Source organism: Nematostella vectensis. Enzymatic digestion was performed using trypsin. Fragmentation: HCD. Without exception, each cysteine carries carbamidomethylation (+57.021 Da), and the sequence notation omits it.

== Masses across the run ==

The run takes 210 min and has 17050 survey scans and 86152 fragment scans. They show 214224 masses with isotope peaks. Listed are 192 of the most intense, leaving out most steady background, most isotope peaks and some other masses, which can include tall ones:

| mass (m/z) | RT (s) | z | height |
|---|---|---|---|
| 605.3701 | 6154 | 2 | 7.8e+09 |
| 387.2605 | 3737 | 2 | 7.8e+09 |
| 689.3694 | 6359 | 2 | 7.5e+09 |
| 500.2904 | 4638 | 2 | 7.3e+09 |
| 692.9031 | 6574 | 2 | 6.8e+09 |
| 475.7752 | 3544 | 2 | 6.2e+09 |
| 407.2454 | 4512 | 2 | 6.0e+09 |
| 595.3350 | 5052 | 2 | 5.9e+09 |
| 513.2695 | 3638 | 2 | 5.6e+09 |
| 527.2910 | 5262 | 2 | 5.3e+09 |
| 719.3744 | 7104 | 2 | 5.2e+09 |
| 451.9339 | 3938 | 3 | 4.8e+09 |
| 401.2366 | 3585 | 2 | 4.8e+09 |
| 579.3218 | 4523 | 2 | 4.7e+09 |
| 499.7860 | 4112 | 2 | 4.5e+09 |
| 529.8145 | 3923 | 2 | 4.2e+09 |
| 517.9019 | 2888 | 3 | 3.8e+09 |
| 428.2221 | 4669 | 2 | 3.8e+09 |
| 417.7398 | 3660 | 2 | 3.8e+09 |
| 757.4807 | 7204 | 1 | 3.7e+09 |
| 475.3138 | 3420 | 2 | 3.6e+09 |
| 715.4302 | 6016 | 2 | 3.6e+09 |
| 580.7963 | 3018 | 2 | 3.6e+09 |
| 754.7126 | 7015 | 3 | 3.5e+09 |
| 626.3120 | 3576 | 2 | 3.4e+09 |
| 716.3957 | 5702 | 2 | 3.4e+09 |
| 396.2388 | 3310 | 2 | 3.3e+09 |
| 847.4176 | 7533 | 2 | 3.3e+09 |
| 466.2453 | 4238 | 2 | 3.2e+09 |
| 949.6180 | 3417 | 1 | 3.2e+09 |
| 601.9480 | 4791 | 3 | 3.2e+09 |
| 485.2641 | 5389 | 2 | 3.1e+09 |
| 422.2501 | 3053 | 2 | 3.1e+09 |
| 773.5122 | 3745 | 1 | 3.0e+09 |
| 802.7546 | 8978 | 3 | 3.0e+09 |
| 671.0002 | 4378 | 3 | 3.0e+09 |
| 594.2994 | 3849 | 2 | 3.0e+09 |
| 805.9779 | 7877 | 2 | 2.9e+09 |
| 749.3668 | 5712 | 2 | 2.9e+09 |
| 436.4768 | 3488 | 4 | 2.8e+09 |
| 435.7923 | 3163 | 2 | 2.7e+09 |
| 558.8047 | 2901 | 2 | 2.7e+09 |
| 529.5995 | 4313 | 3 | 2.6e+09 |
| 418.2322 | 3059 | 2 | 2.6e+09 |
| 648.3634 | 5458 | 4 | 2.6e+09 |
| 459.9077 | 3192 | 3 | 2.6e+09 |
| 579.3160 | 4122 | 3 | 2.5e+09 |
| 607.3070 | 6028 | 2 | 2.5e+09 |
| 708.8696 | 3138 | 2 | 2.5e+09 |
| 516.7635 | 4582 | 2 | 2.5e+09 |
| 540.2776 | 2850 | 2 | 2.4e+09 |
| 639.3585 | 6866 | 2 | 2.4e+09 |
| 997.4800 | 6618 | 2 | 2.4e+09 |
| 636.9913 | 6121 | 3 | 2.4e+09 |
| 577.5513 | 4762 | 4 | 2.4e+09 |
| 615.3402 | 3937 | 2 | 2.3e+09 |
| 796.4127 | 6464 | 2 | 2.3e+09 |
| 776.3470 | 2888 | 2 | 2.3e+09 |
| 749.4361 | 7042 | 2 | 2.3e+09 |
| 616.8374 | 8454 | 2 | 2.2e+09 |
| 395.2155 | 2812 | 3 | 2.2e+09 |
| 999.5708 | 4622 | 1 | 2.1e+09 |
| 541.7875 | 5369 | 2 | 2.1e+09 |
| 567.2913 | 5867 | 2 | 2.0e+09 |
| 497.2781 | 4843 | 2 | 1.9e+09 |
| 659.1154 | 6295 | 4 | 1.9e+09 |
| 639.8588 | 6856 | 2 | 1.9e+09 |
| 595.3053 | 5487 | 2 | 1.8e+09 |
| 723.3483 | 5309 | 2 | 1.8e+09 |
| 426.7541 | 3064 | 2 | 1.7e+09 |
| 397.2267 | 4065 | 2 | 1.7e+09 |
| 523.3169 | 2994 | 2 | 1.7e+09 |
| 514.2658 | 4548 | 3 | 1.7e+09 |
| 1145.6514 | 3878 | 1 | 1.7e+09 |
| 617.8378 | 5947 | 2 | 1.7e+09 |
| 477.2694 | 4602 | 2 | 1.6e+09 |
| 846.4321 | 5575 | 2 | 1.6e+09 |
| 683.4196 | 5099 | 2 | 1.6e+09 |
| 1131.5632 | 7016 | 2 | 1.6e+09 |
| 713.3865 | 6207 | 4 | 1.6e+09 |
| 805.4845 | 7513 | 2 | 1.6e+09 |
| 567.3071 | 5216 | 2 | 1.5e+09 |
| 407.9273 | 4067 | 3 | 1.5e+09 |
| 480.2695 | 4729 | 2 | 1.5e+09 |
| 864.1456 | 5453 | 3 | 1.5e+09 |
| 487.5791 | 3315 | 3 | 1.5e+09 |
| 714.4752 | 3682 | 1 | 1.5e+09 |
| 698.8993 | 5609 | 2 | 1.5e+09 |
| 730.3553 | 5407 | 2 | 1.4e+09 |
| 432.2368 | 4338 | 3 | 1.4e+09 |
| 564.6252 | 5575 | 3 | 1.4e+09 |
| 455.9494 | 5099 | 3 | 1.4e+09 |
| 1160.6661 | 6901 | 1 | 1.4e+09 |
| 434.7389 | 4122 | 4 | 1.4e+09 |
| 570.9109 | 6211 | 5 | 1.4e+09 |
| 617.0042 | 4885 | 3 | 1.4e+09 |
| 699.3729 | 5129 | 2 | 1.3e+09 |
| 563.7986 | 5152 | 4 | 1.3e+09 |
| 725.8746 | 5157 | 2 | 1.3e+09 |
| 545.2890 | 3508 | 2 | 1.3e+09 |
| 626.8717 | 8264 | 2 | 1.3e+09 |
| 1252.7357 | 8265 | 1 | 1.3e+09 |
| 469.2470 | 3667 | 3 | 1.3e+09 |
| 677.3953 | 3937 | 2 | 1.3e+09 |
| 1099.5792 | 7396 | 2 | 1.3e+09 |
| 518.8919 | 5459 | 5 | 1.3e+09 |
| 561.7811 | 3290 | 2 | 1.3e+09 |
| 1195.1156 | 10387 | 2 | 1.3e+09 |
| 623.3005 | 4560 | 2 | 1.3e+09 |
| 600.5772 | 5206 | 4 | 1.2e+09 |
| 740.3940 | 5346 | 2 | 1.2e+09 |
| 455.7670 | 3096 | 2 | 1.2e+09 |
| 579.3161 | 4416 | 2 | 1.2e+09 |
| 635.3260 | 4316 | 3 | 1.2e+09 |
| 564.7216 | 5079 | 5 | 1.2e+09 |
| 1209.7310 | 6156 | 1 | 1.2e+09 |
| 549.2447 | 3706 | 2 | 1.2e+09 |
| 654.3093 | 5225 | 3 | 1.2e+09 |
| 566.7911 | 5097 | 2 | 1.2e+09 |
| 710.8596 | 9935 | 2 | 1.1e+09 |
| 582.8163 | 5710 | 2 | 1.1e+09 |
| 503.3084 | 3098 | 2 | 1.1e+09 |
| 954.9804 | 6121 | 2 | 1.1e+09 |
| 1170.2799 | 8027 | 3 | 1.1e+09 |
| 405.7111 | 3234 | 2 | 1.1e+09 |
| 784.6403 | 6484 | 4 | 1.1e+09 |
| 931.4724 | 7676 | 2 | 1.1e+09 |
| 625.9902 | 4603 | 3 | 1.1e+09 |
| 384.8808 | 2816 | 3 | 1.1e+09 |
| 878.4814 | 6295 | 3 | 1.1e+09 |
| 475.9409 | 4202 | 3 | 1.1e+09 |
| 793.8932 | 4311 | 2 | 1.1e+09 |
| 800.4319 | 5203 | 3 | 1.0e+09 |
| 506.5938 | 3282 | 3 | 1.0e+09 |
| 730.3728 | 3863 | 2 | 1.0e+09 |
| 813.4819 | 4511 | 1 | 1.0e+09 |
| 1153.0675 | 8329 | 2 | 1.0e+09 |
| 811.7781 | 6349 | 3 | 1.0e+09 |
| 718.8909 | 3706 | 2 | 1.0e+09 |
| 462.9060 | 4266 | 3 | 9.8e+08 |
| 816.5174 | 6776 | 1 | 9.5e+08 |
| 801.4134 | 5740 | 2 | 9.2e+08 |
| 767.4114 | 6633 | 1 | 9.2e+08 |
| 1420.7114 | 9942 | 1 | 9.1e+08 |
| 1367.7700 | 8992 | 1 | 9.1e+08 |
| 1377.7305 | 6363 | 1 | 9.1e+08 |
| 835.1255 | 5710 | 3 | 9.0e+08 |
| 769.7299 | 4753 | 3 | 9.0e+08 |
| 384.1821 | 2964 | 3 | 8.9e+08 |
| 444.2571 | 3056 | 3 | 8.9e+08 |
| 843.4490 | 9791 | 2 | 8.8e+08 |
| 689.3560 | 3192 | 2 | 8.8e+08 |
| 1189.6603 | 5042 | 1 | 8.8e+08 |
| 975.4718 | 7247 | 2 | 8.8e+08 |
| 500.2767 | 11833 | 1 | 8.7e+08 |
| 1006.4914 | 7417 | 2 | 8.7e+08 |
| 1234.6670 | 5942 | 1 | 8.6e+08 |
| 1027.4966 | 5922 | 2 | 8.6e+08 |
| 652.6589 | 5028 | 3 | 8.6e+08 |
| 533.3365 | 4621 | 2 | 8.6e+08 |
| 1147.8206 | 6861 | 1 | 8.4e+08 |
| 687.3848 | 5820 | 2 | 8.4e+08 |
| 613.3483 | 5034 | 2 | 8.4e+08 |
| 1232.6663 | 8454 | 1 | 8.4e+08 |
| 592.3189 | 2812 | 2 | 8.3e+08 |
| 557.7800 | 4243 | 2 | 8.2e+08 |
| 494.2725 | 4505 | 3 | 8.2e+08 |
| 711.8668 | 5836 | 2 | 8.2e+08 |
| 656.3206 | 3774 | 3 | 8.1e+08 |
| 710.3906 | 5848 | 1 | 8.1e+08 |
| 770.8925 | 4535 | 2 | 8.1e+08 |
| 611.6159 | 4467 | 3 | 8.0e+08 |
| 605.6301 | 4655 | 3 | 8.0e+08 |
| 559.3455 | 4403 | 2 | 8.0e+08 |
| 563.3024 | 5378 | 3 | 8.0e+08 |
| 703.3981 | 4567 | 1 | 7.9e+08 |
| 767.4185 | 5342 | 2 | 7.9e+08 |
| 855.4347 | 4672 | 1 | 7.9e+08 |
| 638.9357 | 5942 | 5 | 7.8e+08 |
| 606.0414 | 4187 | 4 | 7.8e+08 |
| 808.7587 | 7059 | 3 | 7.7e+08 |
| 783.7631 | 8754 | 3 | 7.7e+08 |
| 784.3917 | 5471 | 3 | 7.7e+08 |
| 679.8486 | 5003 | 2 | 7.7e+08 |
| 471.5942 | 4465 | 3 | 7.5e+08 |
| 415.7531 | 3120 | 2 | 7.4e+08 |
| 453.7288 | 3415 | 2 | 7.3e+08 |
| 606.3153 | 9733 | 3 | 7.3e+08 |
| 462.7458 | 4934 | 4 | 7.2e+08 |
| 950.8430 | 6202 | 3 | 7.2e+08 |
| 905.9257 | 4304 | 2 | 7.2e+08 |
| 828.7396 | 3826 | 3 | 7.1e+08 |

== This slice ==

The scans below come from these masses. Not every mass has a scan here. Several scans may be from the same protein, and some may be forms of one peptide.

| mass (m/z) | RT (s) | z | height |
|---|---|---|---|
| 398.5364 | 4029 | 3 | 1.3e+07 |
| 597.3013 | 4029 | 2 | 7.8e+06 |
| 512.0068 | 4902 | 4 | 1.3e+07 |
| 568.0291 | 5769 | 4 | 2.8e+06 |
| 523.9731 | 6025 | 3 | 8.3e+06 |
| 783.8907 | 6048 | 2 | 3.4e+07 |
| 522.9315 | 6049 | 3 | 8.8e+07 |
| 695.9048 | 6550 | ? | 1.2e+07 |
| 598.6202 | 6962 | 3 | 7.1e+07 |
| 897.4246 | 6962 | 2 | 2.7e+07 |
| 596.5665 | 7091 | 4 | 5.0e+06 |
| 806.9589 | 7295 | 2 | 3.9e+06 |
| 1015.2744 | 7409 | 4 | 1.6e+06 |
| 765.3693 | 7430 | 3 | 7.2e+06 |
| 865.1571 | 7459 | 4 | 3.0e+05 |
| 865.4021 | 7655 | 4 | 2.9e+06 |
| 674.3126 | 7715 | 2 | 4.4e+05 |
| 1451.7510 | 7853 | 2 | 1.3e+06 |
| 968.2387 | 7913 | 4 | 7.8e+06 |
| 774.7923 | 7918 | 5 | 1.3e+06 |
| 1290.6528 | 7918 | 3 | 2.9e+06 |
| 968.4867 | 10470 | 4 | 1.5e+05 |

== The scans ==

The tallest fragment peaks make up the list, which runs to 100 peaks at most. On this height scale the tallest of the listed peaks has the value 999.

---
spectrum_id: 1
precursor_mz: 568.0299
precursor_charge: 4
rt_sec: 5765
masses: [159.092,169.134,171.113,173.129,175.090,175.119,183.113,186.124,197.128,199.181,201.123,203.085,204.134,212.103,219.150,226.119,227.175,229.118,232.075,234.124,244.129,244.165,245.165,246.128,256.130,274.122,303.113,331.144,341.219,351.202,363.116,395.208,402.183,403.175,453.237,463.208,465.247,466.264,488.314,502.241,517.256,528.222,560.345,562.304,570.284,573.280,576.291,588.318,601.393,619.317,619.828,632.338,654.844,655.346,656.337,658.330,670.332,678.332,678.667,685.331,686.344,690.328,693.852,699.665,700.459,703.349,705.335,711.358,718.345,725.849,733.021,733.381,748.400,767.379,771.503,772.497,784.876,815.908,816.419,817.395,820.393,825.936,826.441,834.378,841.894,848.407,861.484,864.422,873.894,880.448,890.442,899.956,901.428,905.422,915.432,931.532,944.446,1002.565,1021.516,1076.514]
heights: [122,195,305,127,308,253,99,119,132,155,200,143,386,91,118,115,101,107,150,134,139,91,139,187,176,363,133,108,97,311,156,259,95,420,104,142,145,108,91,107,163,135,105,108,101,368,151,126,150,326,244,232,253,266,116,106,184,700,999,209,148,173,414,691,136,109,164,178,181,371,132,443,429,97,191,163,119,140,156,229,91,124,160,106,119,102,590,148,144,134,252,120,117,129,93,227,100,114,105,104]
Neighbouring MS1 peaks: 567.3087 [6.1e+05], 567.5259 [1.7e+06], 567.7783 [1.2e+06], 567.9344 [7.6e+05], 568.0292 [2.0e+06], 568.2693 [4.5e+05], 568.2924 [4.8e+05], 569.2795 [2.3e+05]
Peak annotations: 204.134 is y2, 351.202 is y3, 465.247 is y4, 685.331 is y6, 1076.514 is y9, 690.328 is y11 2+, 725.849 is y12 2+, 905.422 is y15 2+, 699.665 is y17 3+, 171.113 is b2, 573.280 is b5, 670.332 is b6, 817.395 is b7, 718.345 is b12 2+, 820.393 is b14 2+, 186.124 is y2-H2O, 658.330 is y11-CH4SO 2+, 693.852 is y12-CH4SO 2+
Peptide: AVMRDPFAM[Oxidation]RPFFGYNFGK isolated at M+2, confident, 99%
From: phosphoenolpyruvate carboxykinase (GTP) (NEMVEDRAFT_v1g166171, A7S417)

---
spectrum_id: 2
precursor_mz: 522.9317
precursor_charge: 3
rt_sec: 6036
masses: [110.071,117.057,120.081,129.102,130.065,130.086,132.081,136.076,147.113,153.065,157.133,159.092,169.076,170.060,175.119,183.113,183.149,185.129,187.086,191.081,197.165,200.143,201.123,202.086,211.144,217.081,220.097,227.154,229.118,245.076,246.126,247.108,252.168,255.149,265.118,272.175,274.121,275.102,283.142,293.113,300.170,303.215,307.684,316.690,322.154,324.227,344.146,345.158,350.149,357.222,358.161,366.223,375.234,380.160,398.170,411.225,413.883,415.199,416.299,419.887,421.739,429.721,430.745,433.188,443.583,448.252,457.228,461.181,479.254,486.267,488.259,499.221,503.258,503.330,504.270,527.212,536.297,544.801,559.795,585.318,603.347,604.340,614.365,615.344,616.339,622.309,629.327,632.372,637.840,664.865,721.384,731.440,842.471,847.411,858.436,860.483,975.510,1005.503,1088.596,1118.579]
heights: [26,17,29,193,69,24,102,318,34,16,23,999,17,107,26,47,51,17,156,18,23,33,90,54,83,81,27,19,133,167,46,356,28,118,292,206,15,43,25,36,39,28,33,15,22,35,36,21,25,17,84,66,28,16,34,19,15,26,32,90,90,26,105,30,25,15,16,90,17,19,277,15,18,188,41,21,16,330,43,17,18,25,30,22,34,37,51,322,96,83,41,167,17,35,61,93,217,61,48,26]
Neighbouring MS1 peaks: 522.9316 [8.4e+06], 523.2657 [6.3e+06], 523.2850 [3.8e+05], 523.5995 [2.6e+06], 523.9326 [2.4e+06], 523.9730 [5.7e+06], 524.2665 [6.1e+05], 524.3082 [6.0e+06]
Peak annotations: 147.113 is y1, 303.215 is y2, 416.299 is y3, 503.330 is y4, 252.168 is y4 2+, 632.372 is y5, 316.690 is y5 2+, 731.440 is y6, 366.223 is y6 2+, 860.483 is y7, 430.745 is y7 2+, 975.510 is y8, 488.259 is y8 2+, 1088.596 is y9, 544.801 is y9 2+, 637.840 is y10 2+, 293.113 is b2, 129.102 is y1-H2O, 130.086 is y1-NH3, 614.365 is y5-H2O, 615.344 is y5-NH3, 307.684 is y5-H2O 2+, 357.222 is y6-H2O 2+, 842.471 is y7-H2O, 421.739 is y7-H2O 2+, 479.254 is y8-H2O 2+, 629.327 is y10-NH3 2+, 275.102 is b2-H2O, 461.181 is b3-H2O, 265.118 is a2, 183.113 is internal-SL-H2O, 201.123 is internal-SL, 217.081 is internal-ES, 229.118 is internal-LD, 245.076 is internal-DE, 272.175 is internal-WL-CO, 300.170 is internal-WL, 322.154 is internal-YW-CO, 344.146 is internal-DEV, 350.149 is internal-YW, 358.161 is internal-LDE, 415.199 is internal-WLD, 457.228 is internal-LDEV, 486.267 is internal-ESLR, 136.076 is immonium Y, 159.092 is immonium W
Peptide: EYWLDEVESLRK, confident, 99%
From: phosphoenolpyruvate carboxykinase (GTP) (NEMVEDRAFT_v1g166171, A7S417)

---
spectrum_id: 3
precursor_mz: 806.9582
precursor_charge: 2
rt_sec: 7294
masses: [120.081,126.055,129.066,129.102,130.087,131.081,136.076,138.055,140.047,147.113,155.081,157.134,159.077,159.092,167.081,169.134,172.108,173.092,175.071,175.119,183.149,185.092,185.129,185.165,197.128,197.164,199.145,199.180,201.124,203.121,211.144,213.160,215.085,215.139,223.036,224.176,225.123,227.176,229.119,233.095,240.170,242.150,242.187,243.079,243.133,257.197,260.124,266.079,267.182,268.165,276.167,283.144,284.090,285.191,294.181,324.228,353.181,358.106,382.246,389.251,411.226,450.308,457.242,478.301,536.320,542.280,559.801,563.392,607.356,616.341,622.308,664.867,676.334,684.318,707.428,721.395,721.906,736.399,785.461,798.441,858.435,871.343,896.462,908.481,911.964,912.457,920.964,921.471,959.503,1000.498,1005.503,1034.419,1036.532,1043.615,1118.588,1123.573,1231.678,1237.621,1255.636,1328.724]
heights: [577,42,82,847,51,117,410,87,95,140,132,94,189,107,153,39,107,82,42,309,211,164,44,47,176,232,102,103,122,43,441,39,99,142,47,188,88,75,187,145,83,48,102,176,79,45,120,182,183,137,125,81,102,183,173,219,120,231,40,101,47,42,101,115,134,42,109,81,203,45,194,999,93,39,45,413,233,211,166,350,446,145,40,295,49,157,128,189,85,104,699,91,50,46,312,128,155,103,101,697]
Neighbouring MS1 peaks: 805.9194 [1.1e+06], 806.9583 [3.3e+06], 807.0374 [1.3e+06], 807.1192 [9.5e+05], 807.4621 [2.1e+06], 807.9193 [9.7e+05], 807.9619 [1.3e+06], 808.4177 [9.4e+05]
Peak annotations: 175.119 is y1, 622.308 is y4, 858.435 is y6, 1005.503 is y7, 1118.588 is y8, 559.801 is y8 2+, 1231.678 is y9, 616.341 is y9 2+, 1328.724 is y10, 664.867 is y10 2+, 172.108 is b1, 285.191 is b2, 382.246 is b3, 267.182 is b2-H2O, 268.165 is b2-NH3, 478.301 is b4-NH3, 257.197 is a2, 798.441 is parent-NH3 2+, 324.228 is internal-LPL, 707.428 is internal-PLIFHV, 120.081 is immonium F, 159.092 is immonium W
Peptide: [Carbamyl]-KLPLIFHVNWFR, leaning, 70%; or K[Carbamyl]LPLIFHVNWFR, doubtful, 10%
These differ only in where the modification sits.
From: phosphoenolpyruvate carboxykinase (GTP) (NEMVEDRAFT_v1g166171, A7S417), if the peptide is right

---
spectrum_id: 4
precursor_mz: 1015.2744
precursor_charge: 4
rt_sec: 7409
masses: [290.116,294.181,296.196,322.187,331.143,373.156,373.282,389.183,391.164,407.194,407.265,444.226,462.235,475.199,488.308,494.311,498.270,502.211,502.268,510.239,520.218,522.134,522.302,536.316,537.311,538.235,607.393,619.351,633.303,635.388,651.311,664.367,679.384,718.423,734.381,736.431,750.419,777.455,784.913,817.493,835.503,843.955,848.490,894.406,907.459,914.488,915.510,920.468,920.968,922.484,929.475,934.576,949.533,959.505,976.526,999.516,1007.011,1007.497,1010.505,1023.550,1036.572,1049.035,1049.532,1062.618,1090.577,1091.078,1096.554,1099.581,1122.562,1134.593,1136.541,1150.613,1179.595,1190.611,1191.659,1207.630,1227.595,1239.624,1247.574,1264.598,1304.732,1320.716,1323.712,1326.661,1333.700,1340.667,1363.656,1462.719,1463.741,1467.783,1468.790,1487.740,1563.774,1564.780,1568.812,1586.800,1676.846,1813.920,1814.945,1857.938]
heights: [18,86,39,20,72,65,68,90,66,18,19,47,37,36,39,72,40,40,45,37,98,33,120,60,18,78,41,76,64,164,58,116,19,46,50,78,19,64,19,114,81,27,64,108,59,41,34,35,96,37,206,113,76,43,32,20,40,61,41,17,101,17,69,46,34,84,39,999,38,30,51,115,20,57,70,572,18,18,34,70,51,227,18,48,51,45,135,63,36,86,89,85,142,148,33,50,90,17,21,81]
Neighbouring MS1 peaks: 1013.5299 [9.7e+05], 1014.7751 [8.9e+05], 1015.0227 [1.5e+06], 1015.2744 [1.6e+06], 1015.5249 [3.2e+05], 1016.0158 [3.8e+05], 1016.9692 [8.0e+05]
Peak annotations: 679.384 is y6, 750.419 is y7, 922.484 is y9, 1023.550 is y10, 1239.624 is y12, 1326.661 is y13, 1190.611 is y23 2+, 1340.667 is y25 2+, 1049.035 is b18 2+, 1122.562 is b19 2+, 1134.593 is y11-H2O, 1049.532 is y21-NH3 2+, 498.270 is b9-H2O 2+
Peptide: RPYGVPLVMQSFNWQHGVFLATSLSSETTAAAEFKGK isolated at M+3, leaning, 80%
From: phosphoenolpyruvate carboxykinase (GTP) (NEMVEDRAFT_v1g166171, A7S417), if the peptide is right

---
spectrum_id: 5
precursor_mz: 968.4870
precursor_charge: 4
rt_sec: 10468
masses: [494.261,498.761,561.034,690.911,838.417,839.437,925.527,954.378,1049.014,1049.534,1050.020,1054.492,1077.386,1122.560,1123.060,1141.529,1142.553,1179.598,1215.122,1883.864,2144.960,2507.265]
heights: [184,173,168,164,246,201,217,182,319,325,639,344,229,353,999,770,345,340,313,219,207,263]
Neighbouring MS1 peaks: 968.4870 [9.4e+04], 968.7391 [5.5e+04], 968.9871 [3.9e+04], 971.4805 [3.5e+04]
Peak annotations: 494.261 is y4, 838.417 is y8, 1054.492 is y10, 1141.529 is y11, 1049.534 is b18 2+, 1123.060 is b19 2+, 1179.598 is b20 2+, 1215.122 is b21 2+, 498.761 is b9-NH3 2+
Peptide: RPYGVPLVMQSFN[Deamidated]WQHGVFLATSLSSETTAAAEFK, doubtful, 20%; or RPYGVPLVMQSFNWQ[Deamidated]HGVFLATSLSSETTAAAEFK, doubtful, 15%; or RPYGVPLVMQ[Deamidated]SFNWQHGVFLATSLSSETTAAAEFK, doubtful, 10%; or RPYGVPLVMQSFNWQHGVFLATSLSSETTAAAEFK isolated at M+1, doubtful, 5%
From: phosphoenolpyruvate carboxykinase (GTP) (NEMVEDRAFT_v1g166171, A7S417), if the peptide is right

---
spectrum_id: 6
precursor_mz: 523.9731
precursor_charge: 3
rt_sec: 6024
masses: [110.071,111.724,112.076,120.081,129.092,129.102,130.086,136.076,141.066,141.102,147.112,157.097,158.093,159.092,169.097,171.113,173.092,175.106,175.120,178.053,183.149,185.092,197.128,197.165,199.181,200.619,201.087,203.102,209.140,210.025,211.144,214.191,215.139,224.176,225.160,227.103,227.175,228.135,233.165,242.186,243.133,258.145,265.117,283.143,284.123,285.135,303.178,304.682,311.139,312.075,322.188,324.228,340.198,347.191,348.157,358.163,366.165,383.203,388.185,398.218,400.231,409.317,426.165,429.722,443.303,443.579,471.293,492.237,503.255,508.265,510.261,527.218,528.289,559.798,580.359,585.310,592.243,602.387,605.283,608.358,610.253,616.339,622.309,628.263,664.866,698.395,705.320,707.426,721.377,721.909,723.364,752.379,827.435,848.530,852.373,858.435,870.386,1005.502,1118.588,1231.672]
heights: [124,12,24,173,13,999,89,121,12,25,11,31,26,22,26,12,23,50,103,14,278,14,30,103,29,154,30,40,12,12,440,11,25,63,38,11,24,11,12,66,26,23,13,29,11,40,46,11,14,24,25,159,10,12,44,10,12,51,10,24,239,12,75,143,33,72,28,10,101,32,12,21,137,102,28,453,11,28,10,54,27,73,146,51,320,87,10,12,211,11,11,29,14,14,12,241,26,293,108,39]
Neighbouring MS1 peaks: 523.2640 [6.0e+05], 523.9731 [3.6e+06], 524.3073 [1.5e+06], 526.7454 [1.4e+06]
Peak annotations: 175.120 is y1, 322.188 is y2, 508.265 is y3, 622.309 is y4, 721.377 is y5, 858.435 is y6, 429.722 is y6 2+, 1005.502 is y7, 503.255 is y7 2+, 1118.588 is y8, 559.798 is y8 2+, 1231.672 is y9, 616.339 is y9 2+, 664.866 is y10 2+, 443.579 is y10 3+, 242.186 is b2, 698.395 is b11 2+, 158.093 is y1-NH3, 605.283 is y4-NH3, 224.176 is b2-H2O, 225.160 is b2-NH3, 214.191 is a2, 324.228 is internal-LPL, 398.218 is internal-IFH, 471.293 is internal-PLIF, 608.358 is internal-PLIFH, 707.426 is internal-PLIFHV, 110.071 is immonium H, 120.081 is immonium F, 159.092 is immonium W
Peptide: KLPLIFHVNWFR, confident, 99%
From: phosphoenolpyruvate carboxykinase (GTP) (NEMVEDRAFT_v1g166171, A7S417)

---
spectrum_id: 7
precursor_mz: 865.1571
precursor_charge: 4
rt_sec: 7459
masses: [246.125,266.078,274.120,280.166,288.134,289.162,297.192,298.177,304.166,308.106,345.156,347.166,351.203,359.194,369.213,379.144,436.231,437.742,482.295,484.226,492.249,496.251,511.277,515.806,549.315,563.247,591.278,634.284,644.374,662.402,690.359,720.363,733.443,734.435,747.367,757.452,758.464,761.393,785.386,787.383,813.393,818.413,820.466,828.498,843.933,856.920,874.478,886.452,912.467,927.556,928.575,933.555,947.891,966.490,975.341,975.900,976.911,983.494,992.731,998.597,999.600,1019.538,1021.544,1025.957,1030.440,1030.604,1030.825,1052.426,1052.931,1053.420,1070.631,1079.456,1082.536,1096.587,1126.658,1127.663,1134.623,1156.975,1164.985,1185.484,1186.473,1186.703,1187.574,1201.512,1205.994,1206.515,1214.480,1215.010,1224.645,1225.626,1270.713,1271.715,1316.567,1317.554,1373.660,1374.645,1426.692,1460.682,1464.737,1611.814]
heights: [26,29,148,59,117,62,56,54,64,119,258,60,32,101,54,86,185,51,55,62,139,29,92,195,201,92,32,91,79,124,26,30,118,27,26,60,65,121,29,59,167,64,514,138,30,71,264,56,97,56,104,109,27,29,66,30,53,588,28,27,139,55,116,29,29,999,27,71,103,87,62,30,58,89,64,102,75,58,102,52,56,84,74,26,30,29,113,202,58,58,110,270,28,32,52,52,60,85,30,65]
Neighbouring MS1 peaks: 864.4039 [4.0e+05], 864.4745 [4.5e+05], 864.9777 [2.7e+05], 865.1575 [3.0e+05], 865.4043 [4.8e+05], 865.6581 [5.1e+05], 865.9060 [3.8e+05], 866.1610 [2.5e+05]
Peak annotations: 289.162 is y3, 436.231 is y4, 549.315 is y5, 662.402 is y6, 733.443 is y7, 820.466 is y8, 933.555 is y9, 1030.604 is y10, 515.806 is y10 2+, 1186.703 is y12, 308.106 is b2, 379.144 is b3, 975.341 is b8, 1185.484 is b10, 1052.426 is b17 2+, 1164.985 is b20 2+, 1205.994 is b21-NH3 2+, 280.166 is internal-PIS-H2O, 298.177 is internal-PIS, 369.213 is internal-PISA, 482.295 is internal-PISAI, 1052.931 is b17 2+ 13C
Peptide: FCAPSDHCPIMDKDWENPAGVPISAILFGGR, confident, 99%
From: phosphoenolpyruvate carboxykinase (GTP) (NEMVEDRAFT_v1g166171, A7S417)
Looks chimeric with: SWALGSGAAVALAAAAAAAK (2+), giving 274.120 is b2, 345.156 is b3, 644.374 is y8, 828.498 is y10, 998.597 is y12, 1126.658 is y14, 1270.713 is y16

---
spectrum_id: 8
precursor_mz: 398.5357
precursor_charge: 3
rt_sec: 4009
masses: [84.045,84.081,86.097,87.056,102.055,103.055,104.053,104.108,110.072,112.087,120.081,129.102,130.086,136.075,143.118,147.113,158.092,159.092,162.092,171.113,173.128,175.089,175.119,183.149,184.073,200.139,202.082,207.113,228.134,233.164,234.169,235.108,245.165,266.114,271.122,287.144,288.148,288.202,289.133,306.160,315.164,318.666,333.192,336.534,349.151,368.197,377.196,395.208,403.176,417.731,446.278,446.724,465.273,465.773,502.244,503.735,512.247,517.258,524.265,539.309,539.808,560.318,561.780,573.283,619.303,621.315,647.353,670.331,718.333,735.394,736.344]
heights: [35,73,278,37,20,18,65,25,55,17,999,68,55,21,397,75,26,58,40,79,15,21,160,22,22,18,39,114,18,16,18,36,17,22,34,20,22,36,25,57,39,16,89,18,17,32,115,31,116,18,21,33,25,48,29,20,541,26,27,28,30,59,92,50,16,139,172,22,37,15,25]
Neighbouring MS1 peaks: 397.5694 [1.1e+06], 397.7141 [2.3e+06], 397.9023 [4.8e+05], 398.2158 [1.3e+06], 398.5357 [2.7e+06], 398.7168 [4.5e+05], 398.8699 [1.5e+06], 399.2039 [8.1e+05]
Peak annotations: 175.119 is y1, 306.160 is y2, 377.196 is y3, 524.265 is y4, 621.315 is y5, 736.344 is y6, 446.724 is y7 2+, 512.247 is y8 2+, 561.780 is y9 2+, 171.113 is b2, 573.283 is b5, 287.144 is b5 2+, 670.331 is b6, 158.092 is y1-NH3, 288.148 is y2-H2O, 289.133 is y2-NH3, 718.333 is y6-H2O, 503.735 is y8-NH3 2+, 143.118 is a2, 403.176 is internal-MRD, 502.244 is internal-VMRD, 104.053 is immonium M, 112.087 is immonium R-NH3, 120.081 is immonium F
Peptide: AVMRDPFAMR, confident, 99%
From: phosphoenolpyruvate carboxykinase (GTP) (NEMVEDRAFT_v1g166171, A7S417)

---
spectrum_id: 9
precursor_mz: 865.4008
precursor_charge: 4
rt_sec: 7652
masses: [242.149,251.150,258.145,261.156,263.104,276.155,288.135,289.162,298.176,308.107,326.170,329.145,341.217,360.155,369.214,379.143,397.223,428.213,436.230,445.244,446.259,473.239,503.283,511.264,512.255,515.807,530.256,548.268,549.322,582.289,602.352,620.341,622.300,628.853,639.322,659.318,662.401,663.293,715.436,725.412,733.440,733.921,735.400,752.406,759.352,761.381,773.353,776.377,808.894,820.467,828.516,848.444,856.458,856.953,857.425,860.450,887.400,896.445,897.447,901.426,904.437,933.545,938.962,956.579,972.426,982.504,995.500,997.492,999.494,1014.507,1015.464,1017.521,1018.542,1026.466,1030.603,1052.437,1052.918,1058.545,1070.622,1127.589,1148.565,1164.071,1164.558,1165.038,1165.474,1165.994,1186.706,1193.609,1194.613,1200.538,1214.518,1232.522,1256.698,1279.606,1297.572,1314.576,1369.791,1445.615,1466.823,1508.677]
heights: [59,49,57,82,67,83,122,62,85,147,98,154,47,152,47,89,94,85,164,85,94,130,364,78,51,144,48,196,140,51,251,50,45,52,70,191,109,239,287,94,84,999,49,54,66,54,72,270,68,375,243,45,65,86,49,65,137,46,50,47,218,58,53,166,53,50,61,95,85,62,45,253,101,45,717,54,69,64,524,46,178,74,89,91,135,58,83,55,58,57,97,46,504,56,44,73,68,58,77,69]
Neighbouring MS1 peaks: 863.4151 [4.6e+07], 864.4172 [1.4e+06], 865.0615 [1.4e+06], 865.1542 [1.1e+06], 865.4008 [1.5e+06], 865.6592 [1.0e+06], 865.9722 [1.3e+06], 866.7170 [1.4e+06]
Compared with scan 7, this peptide measures about 0.97 Da heavier. The peaks in common include scan 7's y5, y6, y7, y8, y9, y10, y10 2+ and y12. Moved by the same mass, divided by the ion's charge: that scan's b17 2+ to 1052.918, b20 2+ to 1165.474.
Peak annotations: 289.162 is y3, 436.230 is y4, 549.322 is y5, 662.401 is y6, 733.440 is y7, 820.467 is y8, 933.545 is y9, 1030.603 is y10, 515.807 is y10 2+, 1186.706 is y12, 735.400 is y15 2+, 308.107 is b2, 379.143 is b3, 1052.918 is b17 2+, 1165.474 is b20 2+
Peptide: FCAPSDHCPIMDKDWEN[Deamidated]PAGVPISAILFGGR, leaning, 70%
From: phosphoenolpyruvate carboxykinase (GTP) (NEMVEDRAFT_v1g166171, A7S417), if the peptide is right

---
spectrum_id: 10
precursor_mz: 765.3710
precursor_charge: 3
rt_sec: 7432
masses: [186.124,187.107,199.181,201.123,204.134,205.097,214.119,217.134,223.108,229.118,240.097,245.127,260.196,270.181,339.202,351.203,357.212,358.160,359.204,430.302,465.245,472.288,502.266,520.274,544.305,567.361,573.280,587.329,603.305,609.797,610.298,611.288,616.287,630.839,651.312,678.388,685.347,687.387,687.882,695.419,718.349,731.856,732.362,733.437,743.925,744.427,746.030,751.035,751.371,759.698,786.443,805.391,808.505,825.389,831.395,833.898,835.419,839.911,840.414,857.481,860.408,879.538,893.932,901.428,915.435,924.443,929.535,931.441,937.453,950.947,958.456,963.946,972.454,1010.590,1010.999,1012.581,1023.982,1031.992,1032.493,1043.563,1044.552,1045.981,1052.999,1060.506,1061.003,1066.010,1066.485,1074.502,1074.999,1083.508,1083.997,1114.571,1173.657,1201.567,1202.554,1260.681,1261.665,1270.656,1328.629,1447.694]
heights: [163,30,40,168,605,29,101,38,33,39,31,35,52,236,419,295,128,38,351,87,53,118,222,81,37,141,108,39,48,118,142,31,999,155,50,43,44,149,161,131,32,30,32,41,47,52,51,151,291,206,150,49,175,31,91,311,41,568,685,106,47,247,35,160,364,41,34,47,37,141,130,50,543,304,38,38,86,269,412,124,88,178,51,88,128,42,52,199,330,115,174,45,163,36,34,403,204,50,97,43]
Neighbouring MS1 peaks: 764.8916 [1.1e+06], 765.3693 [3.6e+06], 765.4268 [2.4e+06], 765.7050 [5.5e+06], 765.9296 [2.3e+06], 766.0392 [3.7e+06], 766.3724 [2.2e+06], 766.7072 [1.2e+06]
Peak annotations: 204.134 is y2, 351.203 is y3, 465.245 is y4, 839.911 is y14 2+, 214.119 is b2, 616.287 is b5, 860.408 is b7, 931.441 is b8, 609.797 is b10 2+, 731.856 is b12 2+, 805.391 is b13 2+, 833.898 is b14 2+, 915.435 is b15 2+, 972.454 is b16 2+, 1045.981 is b17 2+, 1074.502 is b18 2+, 187.107 is y2-NH3, 611.288 is y5-NH3, 831.395 is y14-NH3 2+, 1031.992 is y17-H2O 2+, 1032.493 is y17-NH3 2+, 1201.567 is b10-NH3, 825.389 is b14-NH3 2+, 963.946 is b16-NH3 2+, 186.124 is a2, 759.698 is parent-NH3 3+, 603.305 is internal-PFAMR, 610.298 is b10 2+ 13C, 732.362 is b12 2+ 13C, 840.414 is y14 2+ 13C, 1074.999 is b18 2+ 13C
Peptide: [Carbamyl]-AVMRDPFAMRPFFGYNFGK, tentative, 45%
From: phosphoenolpyruvate carboxykinase (GTP) (NEMVEDRAFT_v1g166171, A7S417), if the peptide is right

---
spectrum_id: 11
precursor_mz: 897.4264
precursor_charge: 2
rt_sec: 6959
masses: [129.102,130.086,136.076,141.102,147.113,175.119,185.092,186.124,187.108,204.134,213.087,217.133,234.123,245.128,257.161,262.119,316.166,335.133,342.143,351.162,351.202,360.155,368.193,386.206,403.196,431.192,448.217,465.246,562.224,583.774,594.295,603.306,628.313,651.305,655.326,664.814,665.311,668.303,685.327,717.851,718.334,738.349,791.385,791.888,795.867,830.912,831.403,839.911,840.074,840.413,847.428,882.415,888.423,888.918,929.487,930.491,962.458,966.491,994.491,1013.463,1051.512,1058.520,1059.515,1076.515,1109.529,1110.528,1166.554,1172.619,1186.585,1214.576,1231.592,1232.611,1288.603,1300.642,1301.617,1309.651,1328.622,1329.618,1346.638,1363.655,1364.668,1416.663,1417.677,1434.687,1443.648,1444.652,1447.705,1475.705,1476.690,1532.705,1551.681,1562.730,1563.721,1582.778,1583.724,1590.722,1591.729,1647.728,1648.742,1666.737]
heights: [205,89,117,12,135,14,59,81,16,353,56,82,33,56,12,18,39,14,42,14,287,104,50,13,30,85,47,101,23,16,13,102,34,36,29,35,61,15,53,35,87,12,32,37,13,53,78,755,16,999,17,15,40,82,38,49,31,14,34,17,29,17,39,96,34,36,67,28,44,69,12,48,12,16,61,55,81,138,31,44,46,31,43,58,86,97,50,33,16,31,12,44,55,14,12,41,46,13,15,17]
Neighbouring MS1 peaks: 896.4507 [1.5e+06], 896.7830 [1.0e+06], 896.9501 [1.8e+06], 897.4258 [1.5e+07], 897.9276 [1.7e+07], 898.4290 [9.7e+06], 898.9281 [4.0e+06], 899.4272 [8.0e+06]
Peak annotations: 147.113 is y1, 204.134 is y2, 351.202 is y3, 465.246 is y4, 628.313 is y5, 685.327 is y6, 1076.515 is y9, 1232.611 is y10, 1363.655 is y11, 1434.687 is y12, 717.851 is y12 2+, 791.385 is y13 2+, 839.911 is y14 2+, 213.087 is b2, 360.155 is b3, 431.192 is b4, 562.224 is b5, 718.334 is b6, 962.458 is b8, 1109.529 is b9, 1166.554 is b10, 583.774 is b10 2+, 1329.618 is b11, 665.311 is b11 2+, 1443.648 is b12, 1590.722 is b13, 795.867 is b13 2+, 1647.728 is b14, 129.102 is y1-H2O, 130.086 is y1-NH3, 186.124 is y2-H2O, 187.108 is y2-NH3, 448.217 is y4-NH3, 668.303 is y6-NH3, 1346.638 is y11-NH3, 1417.677 is y12-NH3, 831.403 is y14-NH3 2+, 342.143 is b3-H2O, 185.092 is a2, 403.196 is a4, 1301.617 is a11, 1562.730 is a13, 888.423 is parent-H2O 2+, 888.918 is parent-NH3 2+, 217.133 is internal-PF-CO, 234.123 is internal-NF-CO, 245.128 is internal-PF, 262.119 is internal-NF, 316.166 is internal-PFA, 335.133 is internal-GYN, 603.306 is internal-PFAMR, 136.076 is immonium Y, 791.888 is y13 2+ 13C, 840.413 is y14 2+ 13C, 1110.528 is b9 13C, 1364.668 is y11 13C, 1444.652 is b12 13C, 1563.721 is a13 13C, 1591.729 is b13 13C, 1648.742 is b14 13C
Peptide: DPFAMRPFFGYNFGK, confident, 99%
From: phosphoenolpyruvate carboxykinase (GTP) (NEMVEDRAFT_v1g166171, A7S417)

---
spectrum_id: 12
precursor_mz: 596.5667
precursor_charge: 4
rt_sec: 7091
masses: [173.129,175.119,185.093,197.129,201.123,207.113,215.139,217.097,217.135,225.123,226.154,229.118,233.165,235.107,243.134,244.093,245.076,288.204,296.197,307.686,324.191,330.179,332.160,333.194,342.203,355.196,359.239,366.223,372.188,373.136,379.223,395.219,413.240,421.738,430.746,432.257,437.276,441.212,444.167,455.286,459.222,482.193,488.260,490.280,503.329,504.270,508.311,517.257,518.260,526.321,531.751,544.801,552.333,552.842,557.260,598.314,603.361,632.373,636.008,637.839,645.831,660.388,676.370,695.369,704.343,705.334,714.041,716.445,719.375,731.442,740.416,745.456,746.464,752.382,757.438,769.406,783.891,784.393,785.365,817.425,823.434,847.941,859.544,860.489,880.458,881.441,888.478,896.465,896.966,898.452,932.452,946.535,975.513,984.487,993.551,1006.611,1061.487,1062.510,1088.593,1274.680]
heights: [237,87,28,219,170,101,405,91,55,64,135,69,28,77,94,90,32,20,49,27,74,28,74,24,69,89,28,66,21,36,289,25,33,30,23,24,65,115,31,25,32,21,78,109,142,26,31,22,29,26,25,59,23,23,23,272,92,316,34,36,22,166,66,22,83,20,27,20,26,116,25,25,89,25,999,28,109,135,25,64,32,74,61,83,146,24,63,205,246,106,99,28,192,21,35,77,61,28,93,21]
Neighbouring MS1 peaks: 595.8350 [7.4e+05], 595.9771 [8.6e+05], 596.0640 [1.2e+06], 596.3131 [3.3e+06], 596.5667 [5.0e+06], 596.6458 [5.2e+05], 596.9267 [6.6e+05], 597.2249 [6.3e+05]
Peak annotations: 503.329 is y4, 632.373 is y5, 731.442 is y6, 366.223 is y6 2+, 860.489 is y7, 430.746 is y7 2+, 975.513 is y8, 488.260 is y8 2+, 1088.593 is y9, 544.801 is y9 2+, 1274.680 is y10, 637.839 is y10 2+, 719.375 is y11 2+, 783.891 is y12 2+, 847.941 is y13 2+, 896.465 is y14 2+, 243.134 is b2, 307.686 is y5-H2O 2+, 421.738 is y7-H2O 2+, 225.123 is b2-H2O, 372.188 is b3-H2O, 459.222 is b4-H2O, 752.382 is b12-H2O 2+, 215.139 is a2, 355.196 is internal-PKE, 518.260 is internal-PKEY, 704.343 is internal-PKEYW, 817.425 is internal-PKEYWL, 784.393 is y12 2+ 13C, 896.966 is y14 2+ 13C
Peptide: ELFSIPKEYWLDEVESLRK isolated at M+2, confident, 99%
From: phosphoenolpyruvate carboxykinase (GTP) (NEMVEDRAFT_v1g166171, A7S417)

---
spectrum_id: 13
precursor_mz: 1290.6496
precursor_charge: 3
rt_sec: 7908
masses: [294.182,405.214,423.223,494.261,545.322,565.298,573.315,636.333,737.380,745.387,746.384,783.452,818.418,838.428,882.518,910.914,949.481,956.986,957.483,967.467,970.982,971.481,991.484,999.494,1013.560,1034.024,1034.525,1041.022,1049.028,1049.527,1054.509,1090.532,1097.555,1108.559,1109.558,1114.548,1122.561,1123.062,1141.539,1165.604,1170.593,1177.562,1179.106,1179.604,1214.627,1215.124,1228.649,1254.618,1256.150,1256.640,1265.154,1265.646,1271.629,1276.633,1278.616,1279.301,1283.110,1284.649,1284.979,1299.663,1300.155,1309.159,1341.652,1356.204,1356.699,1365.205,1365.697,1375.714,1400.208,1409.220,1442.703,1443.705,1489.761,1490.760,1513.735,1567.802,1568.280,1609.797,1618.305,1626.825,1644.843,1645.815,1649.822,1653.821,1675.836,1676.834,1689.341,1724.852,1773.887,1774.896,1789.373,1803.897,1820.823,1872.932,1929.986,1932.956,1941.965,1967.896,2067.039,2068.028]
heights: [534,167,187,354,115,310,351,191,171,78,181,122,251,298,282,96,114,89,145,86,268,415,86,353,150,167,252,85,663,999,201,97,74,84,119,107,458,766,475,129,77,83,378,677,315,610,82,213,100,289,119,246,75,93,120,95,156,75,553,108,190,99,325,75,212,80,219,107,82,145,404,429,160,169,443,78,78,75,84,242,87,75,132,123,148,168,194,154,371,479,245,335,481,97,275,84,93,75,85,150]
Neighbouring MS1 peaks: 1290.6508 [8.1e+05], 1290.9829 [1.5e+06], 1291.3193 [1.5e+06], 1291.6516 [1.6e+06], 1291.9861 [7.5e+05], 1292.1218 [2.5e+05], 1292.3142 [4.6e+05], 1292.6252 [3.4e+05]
Peak annotations: 294.182 is y2, 423.223 is y3, 494.261 is y4, 565.298 is y5, 636.333 is y6, 737.380 is y7, 838.428 is y8, 967.467 is y9, 1054.509 is y10, 1141.539 is y11, 1254.618 is y12, 1341.652 is y13, 1442.703 is y14, 1513.735 is y15, 1626.825 is y16, 1773.887 is y17, 1929.986 is y19, 2067.039 is y20, 1034.024 is y20 2+, 573.315 is b5, 783.452 is b7, 882.518 is b8, 1013.560 is b9, 1228.649 is b11, 1375.714 is b12, 1489.761 is b13, 745.387 is b13 2+, 1675.836 is b14, 1803.897 is b15, 970.982 is b16 2+, 999.494 is b17 2+, 1049.028 is b18 2+, 1122.561 is b19 2+, 1179.106 is b20 2+, 1214.627 is b21 2+, 1265.154 is b22 2+, 1365.205 is b24 2+, 405.214 is y3-H2O, 1609.797 is y16-NH3, 956.986 is y19-NH3 2+, 1170.593 is b20-NH3 2+, 1256.150 is b22-H2O 2+, 1256.640 is b22-NH3 2+, 1299.663 is b23-H2O 2+, 1300.155 is b23-NH3 2+, 1356.204 is b24-H2O 2+, 1356.699 is b24-NH3 2+, 1400.208 is b25-NH3 2+, 545.322 is a5, 1284.649 is parent-H2O 3+, 1284.979 is parent-NH3 3+, 957.483 is y19-NH3 2+ 13C, 971.481 is b16 2+ 13C, 1034.525 is y20 2+ 13C, 1049.527 is b18 2+ 13C, 1123.062 is b19 2+ 13C, 1179.604 is b20 2+ 13C, 1215.124 is b21 2+ 13C, 1265.646 is b22 2+ 13C, 1365.697 is b24 2+ 13C, 1443.705 is y14 13C, 1490.760 is b13 13C, 1676.834 is b14 13C, 1774.896 is y17 13C, 2068.028 is y20 13C
Peptide: RPYGVPLVMQSFNWQHGVFLATSLSSETTAAAEFK, confident, 99%
From: phosphoenolpyruvate carboxykinase (GTP) (NEMVEDRAFT_v1g166171, A7S417)

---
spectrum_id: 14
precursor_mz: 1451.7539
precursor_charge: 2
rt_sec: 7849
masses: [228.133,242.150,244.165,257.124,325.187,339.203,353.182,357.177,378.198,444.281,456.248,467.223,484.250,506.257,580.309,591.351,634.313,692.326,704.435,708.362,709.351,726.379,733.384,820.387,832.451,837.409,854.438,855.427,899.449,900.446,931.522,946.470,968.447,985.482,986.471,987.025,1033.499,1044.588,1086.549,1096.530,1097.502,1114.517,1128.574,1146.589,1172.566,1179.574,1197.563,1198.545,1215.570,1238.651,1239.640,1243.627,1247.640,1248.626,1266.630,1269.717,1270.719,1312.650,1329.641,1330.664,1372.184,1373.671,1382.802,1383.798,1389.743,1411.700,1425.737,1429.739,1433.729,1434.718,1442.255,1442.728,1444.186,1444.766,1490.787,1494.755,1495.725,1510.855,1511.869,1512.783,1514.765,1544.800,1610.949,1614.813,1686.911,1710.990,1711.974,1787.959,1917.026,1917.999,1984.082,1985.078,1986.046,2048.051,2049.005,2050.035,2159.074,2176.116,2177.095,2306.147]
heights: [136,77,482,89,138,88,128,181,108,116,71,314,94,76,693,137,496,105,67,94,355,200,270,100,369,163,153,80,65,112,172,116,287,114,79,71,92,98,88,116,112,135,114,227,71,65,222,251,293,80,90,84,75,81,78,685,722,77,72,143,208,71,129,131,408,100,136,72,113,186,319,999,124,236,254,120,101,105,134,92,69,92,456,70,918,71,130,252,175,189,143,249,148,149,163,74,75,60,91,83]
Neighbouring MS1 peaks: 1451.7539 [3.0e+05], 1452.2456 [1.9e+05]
Peak annotations: 244.165 is y2, 444.281 is y4, 591.351 is y5, 704.435 is y6, 1389.743 is y12, 1490.787 is y13, 1686.911 is y15, 1787.959 is y16, 1917.026 is y17, 2048.051 is y18, 2176.116 is y19, 1266.630 is y22 2+, 257.124 is b3, 484.250 is b5, 726.379 is b7, 854.438 is b8, 985.482 is b9, 1114.517 is b10, 1215.570 is b11, 1411.700 is b13, 1329.641 is b24 2+, 2159.074 is y19-NH3, 353.182 is b4-NH3, 467.223 is b5-NH3, 580.309 is b6-NH3, 708.362 is b7-H2O, 709.351 is b7-NH3, 837.409 is b8-NH3, 968.447 is b9-NH3, 1097.502 is b10-NH3, 1197.563 is b11-H2O, 1198.545 is b11-NH3, 1495.725 is b14-NH3, 1442.728 is parent-NH3 2+, 228.133 is internal-LN, 242.150 is internal-GAL, 357.177 is internal-NLE
Peptide: QGALNLEQMETPVTPEAMKELFSIPK isolated at M+1, fairly confident, 90%
From: phosphoenolpyruvate carboxykinase (GTP) (NEMVEDRAFT_v1g166171, A7S417)

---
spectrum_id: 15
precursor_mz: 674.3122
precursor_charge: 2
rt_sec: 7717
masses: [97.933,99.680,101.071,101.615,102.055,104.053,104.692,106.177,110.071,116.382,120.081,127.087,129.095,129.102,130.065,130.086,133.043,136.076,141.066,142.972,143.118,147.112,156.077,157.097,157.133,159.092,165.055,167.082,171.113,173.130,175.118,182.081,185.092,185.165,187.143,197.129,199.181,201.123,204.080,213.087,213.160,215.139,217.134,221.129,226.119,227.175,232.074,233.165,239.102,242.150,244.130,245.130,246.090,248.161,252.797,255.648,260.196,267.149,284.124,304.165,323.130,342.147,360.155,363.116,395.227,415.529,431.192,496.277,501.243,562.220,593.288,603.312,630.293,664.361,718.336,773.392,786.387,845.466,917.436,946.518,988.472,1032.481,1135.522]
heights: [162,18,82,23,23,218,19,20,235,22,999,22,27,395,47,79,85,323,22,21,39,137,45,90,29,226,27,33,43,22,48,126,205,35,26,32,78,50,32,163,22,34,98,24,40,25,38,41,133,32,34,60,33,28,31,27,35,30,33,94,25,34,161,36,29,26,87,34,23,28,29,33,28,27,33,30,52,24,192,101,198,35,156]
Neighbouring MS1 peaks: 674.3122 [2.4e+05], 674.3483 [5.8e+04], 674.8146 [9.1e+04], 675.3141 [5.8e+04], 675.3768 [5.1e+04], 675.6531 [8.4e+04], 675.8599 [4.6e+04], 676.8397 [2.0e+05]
Compared with scan 11, this peptide measures about 446.23 Da lighter. Shared peaks include scan 11's b2, b3, b4 and b6. Moved by the same mass: scan 11's y5 to 182.081 (y1 here), y6 to 239.102 (y2 here), y9 to 630.293 (y5 here), y10 to 786.387 (y6 here), y11 to 917.436 (y7 here).
Peak annotations: 182.081 is y1, 239.102 is y2, 630.293 is y5, 786.387 is y6, 917.436 is y7, 988.472 is y8, 213.087 is b2, 360.155 is b3, 431.192 is b4, 718.336 is b6, 342.147 is b3-H2O, 185.092 is a2, 217.134 is internal-PF-CO, 245.130 is internal-PF, 104.053 is immonium M, 120.081 is immonium F, 136.076 is immonium Y
Peptide: DPFAMRPFFGY, confident, 99%
From: phosphoenolpyruvate carboxykinase (GTP) (NEMVEDRAFT_v1g166171, A7S417)

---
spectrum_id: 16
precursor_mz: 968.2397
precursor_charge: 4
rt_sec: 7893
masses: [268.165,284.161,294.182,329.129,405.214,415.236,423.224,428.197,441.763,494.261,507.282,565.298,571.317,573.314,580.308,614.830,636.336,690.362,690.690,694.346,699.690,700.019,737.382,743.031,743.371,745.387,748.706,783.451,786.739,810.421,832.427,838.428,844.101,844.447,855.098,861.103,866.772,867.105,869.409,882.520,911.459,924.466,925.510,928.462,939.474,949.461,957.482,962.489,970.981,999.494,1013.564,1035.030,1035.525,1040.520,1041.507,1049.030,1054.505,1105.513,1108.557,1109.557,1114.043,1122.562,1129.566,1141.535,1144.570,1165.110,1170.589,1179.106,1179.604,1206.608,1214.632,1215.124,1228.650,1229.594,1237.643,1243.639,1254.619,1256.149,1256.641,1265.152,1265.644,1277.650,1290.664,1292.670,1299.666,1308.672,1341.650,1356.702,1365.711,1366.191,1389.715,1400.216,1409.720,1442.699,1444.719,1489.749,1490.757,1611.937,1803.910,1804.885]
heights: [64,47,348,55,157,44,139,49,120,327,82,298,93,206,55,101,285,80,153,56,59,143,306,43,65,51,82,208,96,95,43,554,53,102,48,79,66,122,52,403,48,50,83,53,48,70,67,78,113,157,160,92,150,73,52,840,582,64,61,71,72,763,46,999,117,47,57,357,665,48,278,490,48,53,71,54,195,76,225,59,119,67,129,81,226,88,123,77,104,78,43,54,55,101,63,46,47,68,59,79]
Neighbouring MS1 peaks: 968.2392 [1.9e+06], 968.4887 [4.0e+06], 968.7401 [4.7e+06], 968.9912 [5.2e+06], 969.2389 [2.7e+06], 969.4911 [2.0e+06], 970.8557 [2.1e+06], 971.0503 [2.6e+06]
Same neutral mass as scan 13, in a different charge state and at about the same time. Recurring here: scan 13's y6, y7, y8, y10, y11, y12, y13 and y14.
Peak annotations: 294.182 is y2, 423.224 is y3, 494.261 is y4, 565.298 is y5, 636.336 is y6, 737.382 is y7, 838.428 is y8, 1054.505 is y10, 1141.535 is y11, 1254.619 is y12, 1341.650 is y13, 1442.699 is y14, 573.314 is b5, 783.451 is b7, 882.520 is b8, 441.763 is b8 2+, 1013.564 is b9, 507.282 is b9 2+, 571.317 is b10 2+, 1228.650 is b11, 614.830 is b11 2+, 1489.749 is b13, 745.387 is b13 2+, 1803.910 is b15, 970.981 is b16 2+, 999.494 is b17 2+, 1049.030 is b18 2+, 699.690 is b18 3+, 1122.562 is b19 2+, 748.706 is b19 3+, 1179.106 is b20 2+, 1214.632 is b21 2+, 1265.152 is b22 2+, 1308.672 is b23 2+, 939.474 is b25 3+, 405.214 is y3-H2O, 949.461 is y9-H2O, 928.462 is y18-NH3 2+, 1040.520 is b18-NH3 2+, 1114.043 is b19-NH3 2+, 1170.589 is b20-NH3 2+, 1256.149 is b22-H2O 2+, 1256.641 is b22-NH3 2+, 1299.666 is b23-H2O 2+, 1356.702 is b24-NH3 2+, 1400.216 is b25-NH3 2+, 700.019 is b18 3+ 13C, 1179.604 is b20 2+ 13C, 1215.124 is b21 2+ 13C, 1265.644 is b22 2+ 13C, 1490.757 is b13 13C
Peptide: RPYGVPLVMQSFNWQHGVFLATSLSSETTAAAEFK, confident, 99%
From: phosphoenolpyruvate carboxykinase (GTP) (NEMVEDRAFT_v1g166171, A7S417)

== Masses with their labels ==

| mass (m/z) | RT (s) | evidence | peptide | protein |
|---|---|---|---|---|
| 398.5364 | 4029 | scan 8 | AVMRDPFAMR | phosphoenolpyruvate carboxykinase (GTP) (A7S417) |
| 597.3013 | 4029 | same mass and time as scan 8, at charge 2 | AVMRDPFAMR | phosphoenolpyruvate carboxykinase (GTP) (A7S417) |
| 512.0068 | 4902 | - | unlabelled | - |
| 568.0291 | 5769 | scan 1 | AVMRDPFAM[Oxidation]RPFFGYNFGK isolated at M+2 | phosphoenolpyruvate carboxykinase (GTP) (A7S417) |
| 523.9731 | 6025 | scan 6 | KLPLIFHVNWFR | phosphoenolpyruvate carboxykinase (GTP) (A7S417) |
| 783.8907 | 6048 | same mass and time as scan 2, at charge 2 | EYWLDEVESLRK | phosphoenolpyruvate carboxykinase (GTP) (A7S417) |
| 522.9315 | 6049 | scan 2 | EYWLDEVESLRK | phosphoenolpyruvate carboxykinase (GTP) (A7S417) |
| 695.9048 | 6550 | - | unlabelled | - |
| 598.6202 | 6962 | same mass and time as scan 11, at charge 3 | DPFAMRPFFGYNFGK | phosphoenolpyruvate carboxykinase (GTP) (A7S417) |
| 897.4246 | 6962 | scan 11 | DPFAMRPFFGYNFGK | phosphoenolpyruvate carboxykinase (GTP) (A7S417) |
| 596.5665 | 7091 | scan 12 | ELFSIPKEYWLDEVESLRK isolated at M+2 | phosphoenolpyruvate carboxykinase (GTP) (A7S417) |
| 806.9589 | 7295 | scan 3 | [Carbamyl]-KLPLIFHVNWFR (uncertain) | phosphoenolpyruvate carboxykinase (GTP) (A7S417), if the peptide is right |
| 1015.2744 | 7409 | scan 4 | RPYGVPLVMQSFNWQHGVFLATSLSSETTAAAEFKGK isolated at M+3 (uncertain) | phosphoenolpyruvate carboxykinase (GTP) (A7S417), if the peptide is right |
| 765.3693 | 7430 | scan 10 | [Carbamyl]-AVMRDPFAMRPFFGYNFGK (only a guess) | phosphoenolpyruvate carboxykinase (GTP) (A7S417), if the peptide is right |
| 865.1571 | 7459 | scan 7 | FCAPSDHCPIMDKDWENPAGVPISAILFGGR | phosphoenolpyruvate carboxykinase (GTP) (A7S417) |
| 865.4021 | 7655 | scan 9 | FCAPSDHCPIMDKDWEN[Deamidated]PAGVPISAILFGGR (uncertain) | phosphoenolpyruvate carboxykinase (GTP) (A7S417), if the peptide is right |
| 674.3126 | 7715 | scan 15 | DPFAMRPFFGY | phosphoenolpyruvate carboxykinase (GTP) (A7S417) |
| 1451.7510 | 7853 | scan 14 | QGALNLEQMETPVTPEAMKELFSIPK isolated at M+1 | phosphoenolpyruvate carboxykinase (GTP) (A7S417) |
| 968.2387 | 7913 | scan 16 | RPYGVPLVMQSFNWQHGVFLATSLSSETTAAAEFK | phosphoenolpyruvate carboxykinase (GTP) (A7S417) |
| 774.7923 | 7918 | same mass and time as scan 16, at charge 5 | RPYGVPLVMQSFNWQHGVFLATSLSSETTAAAEFK | phosphoenolpyruvate carboxykinase (GTP) (A7S417) |
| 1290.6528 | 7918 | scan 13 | RPYGVPLVMQSFNWQHGVFLATSLSSETTAAAEFK | phosphoenolpyruvate carboxykinase (GTP) (A7S417) |
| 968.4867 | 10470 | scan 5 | RPYGVPLVMQSFN[Deamidated]WQHGVFLATSLSSETTAAAEFK (only a guess) | phosphoenolpyruvate carboxykinase (GTP) (A7S417), if the peptide is right |

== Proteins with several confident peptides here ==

- Scans 1, 2, 6, 7, 8, 11, 12, 13, 14, 15 and 16: 10 peptides of phosphoenolpyruvate carboxykinase (GTP) (NEMVEDRAFT_v1g166171, A7S417). These scans cover residues 406-471, 474-492, 507-518 and 561-598 of its 627 residues. Scans 3, 4, 5, 9 and 10 may belong here too.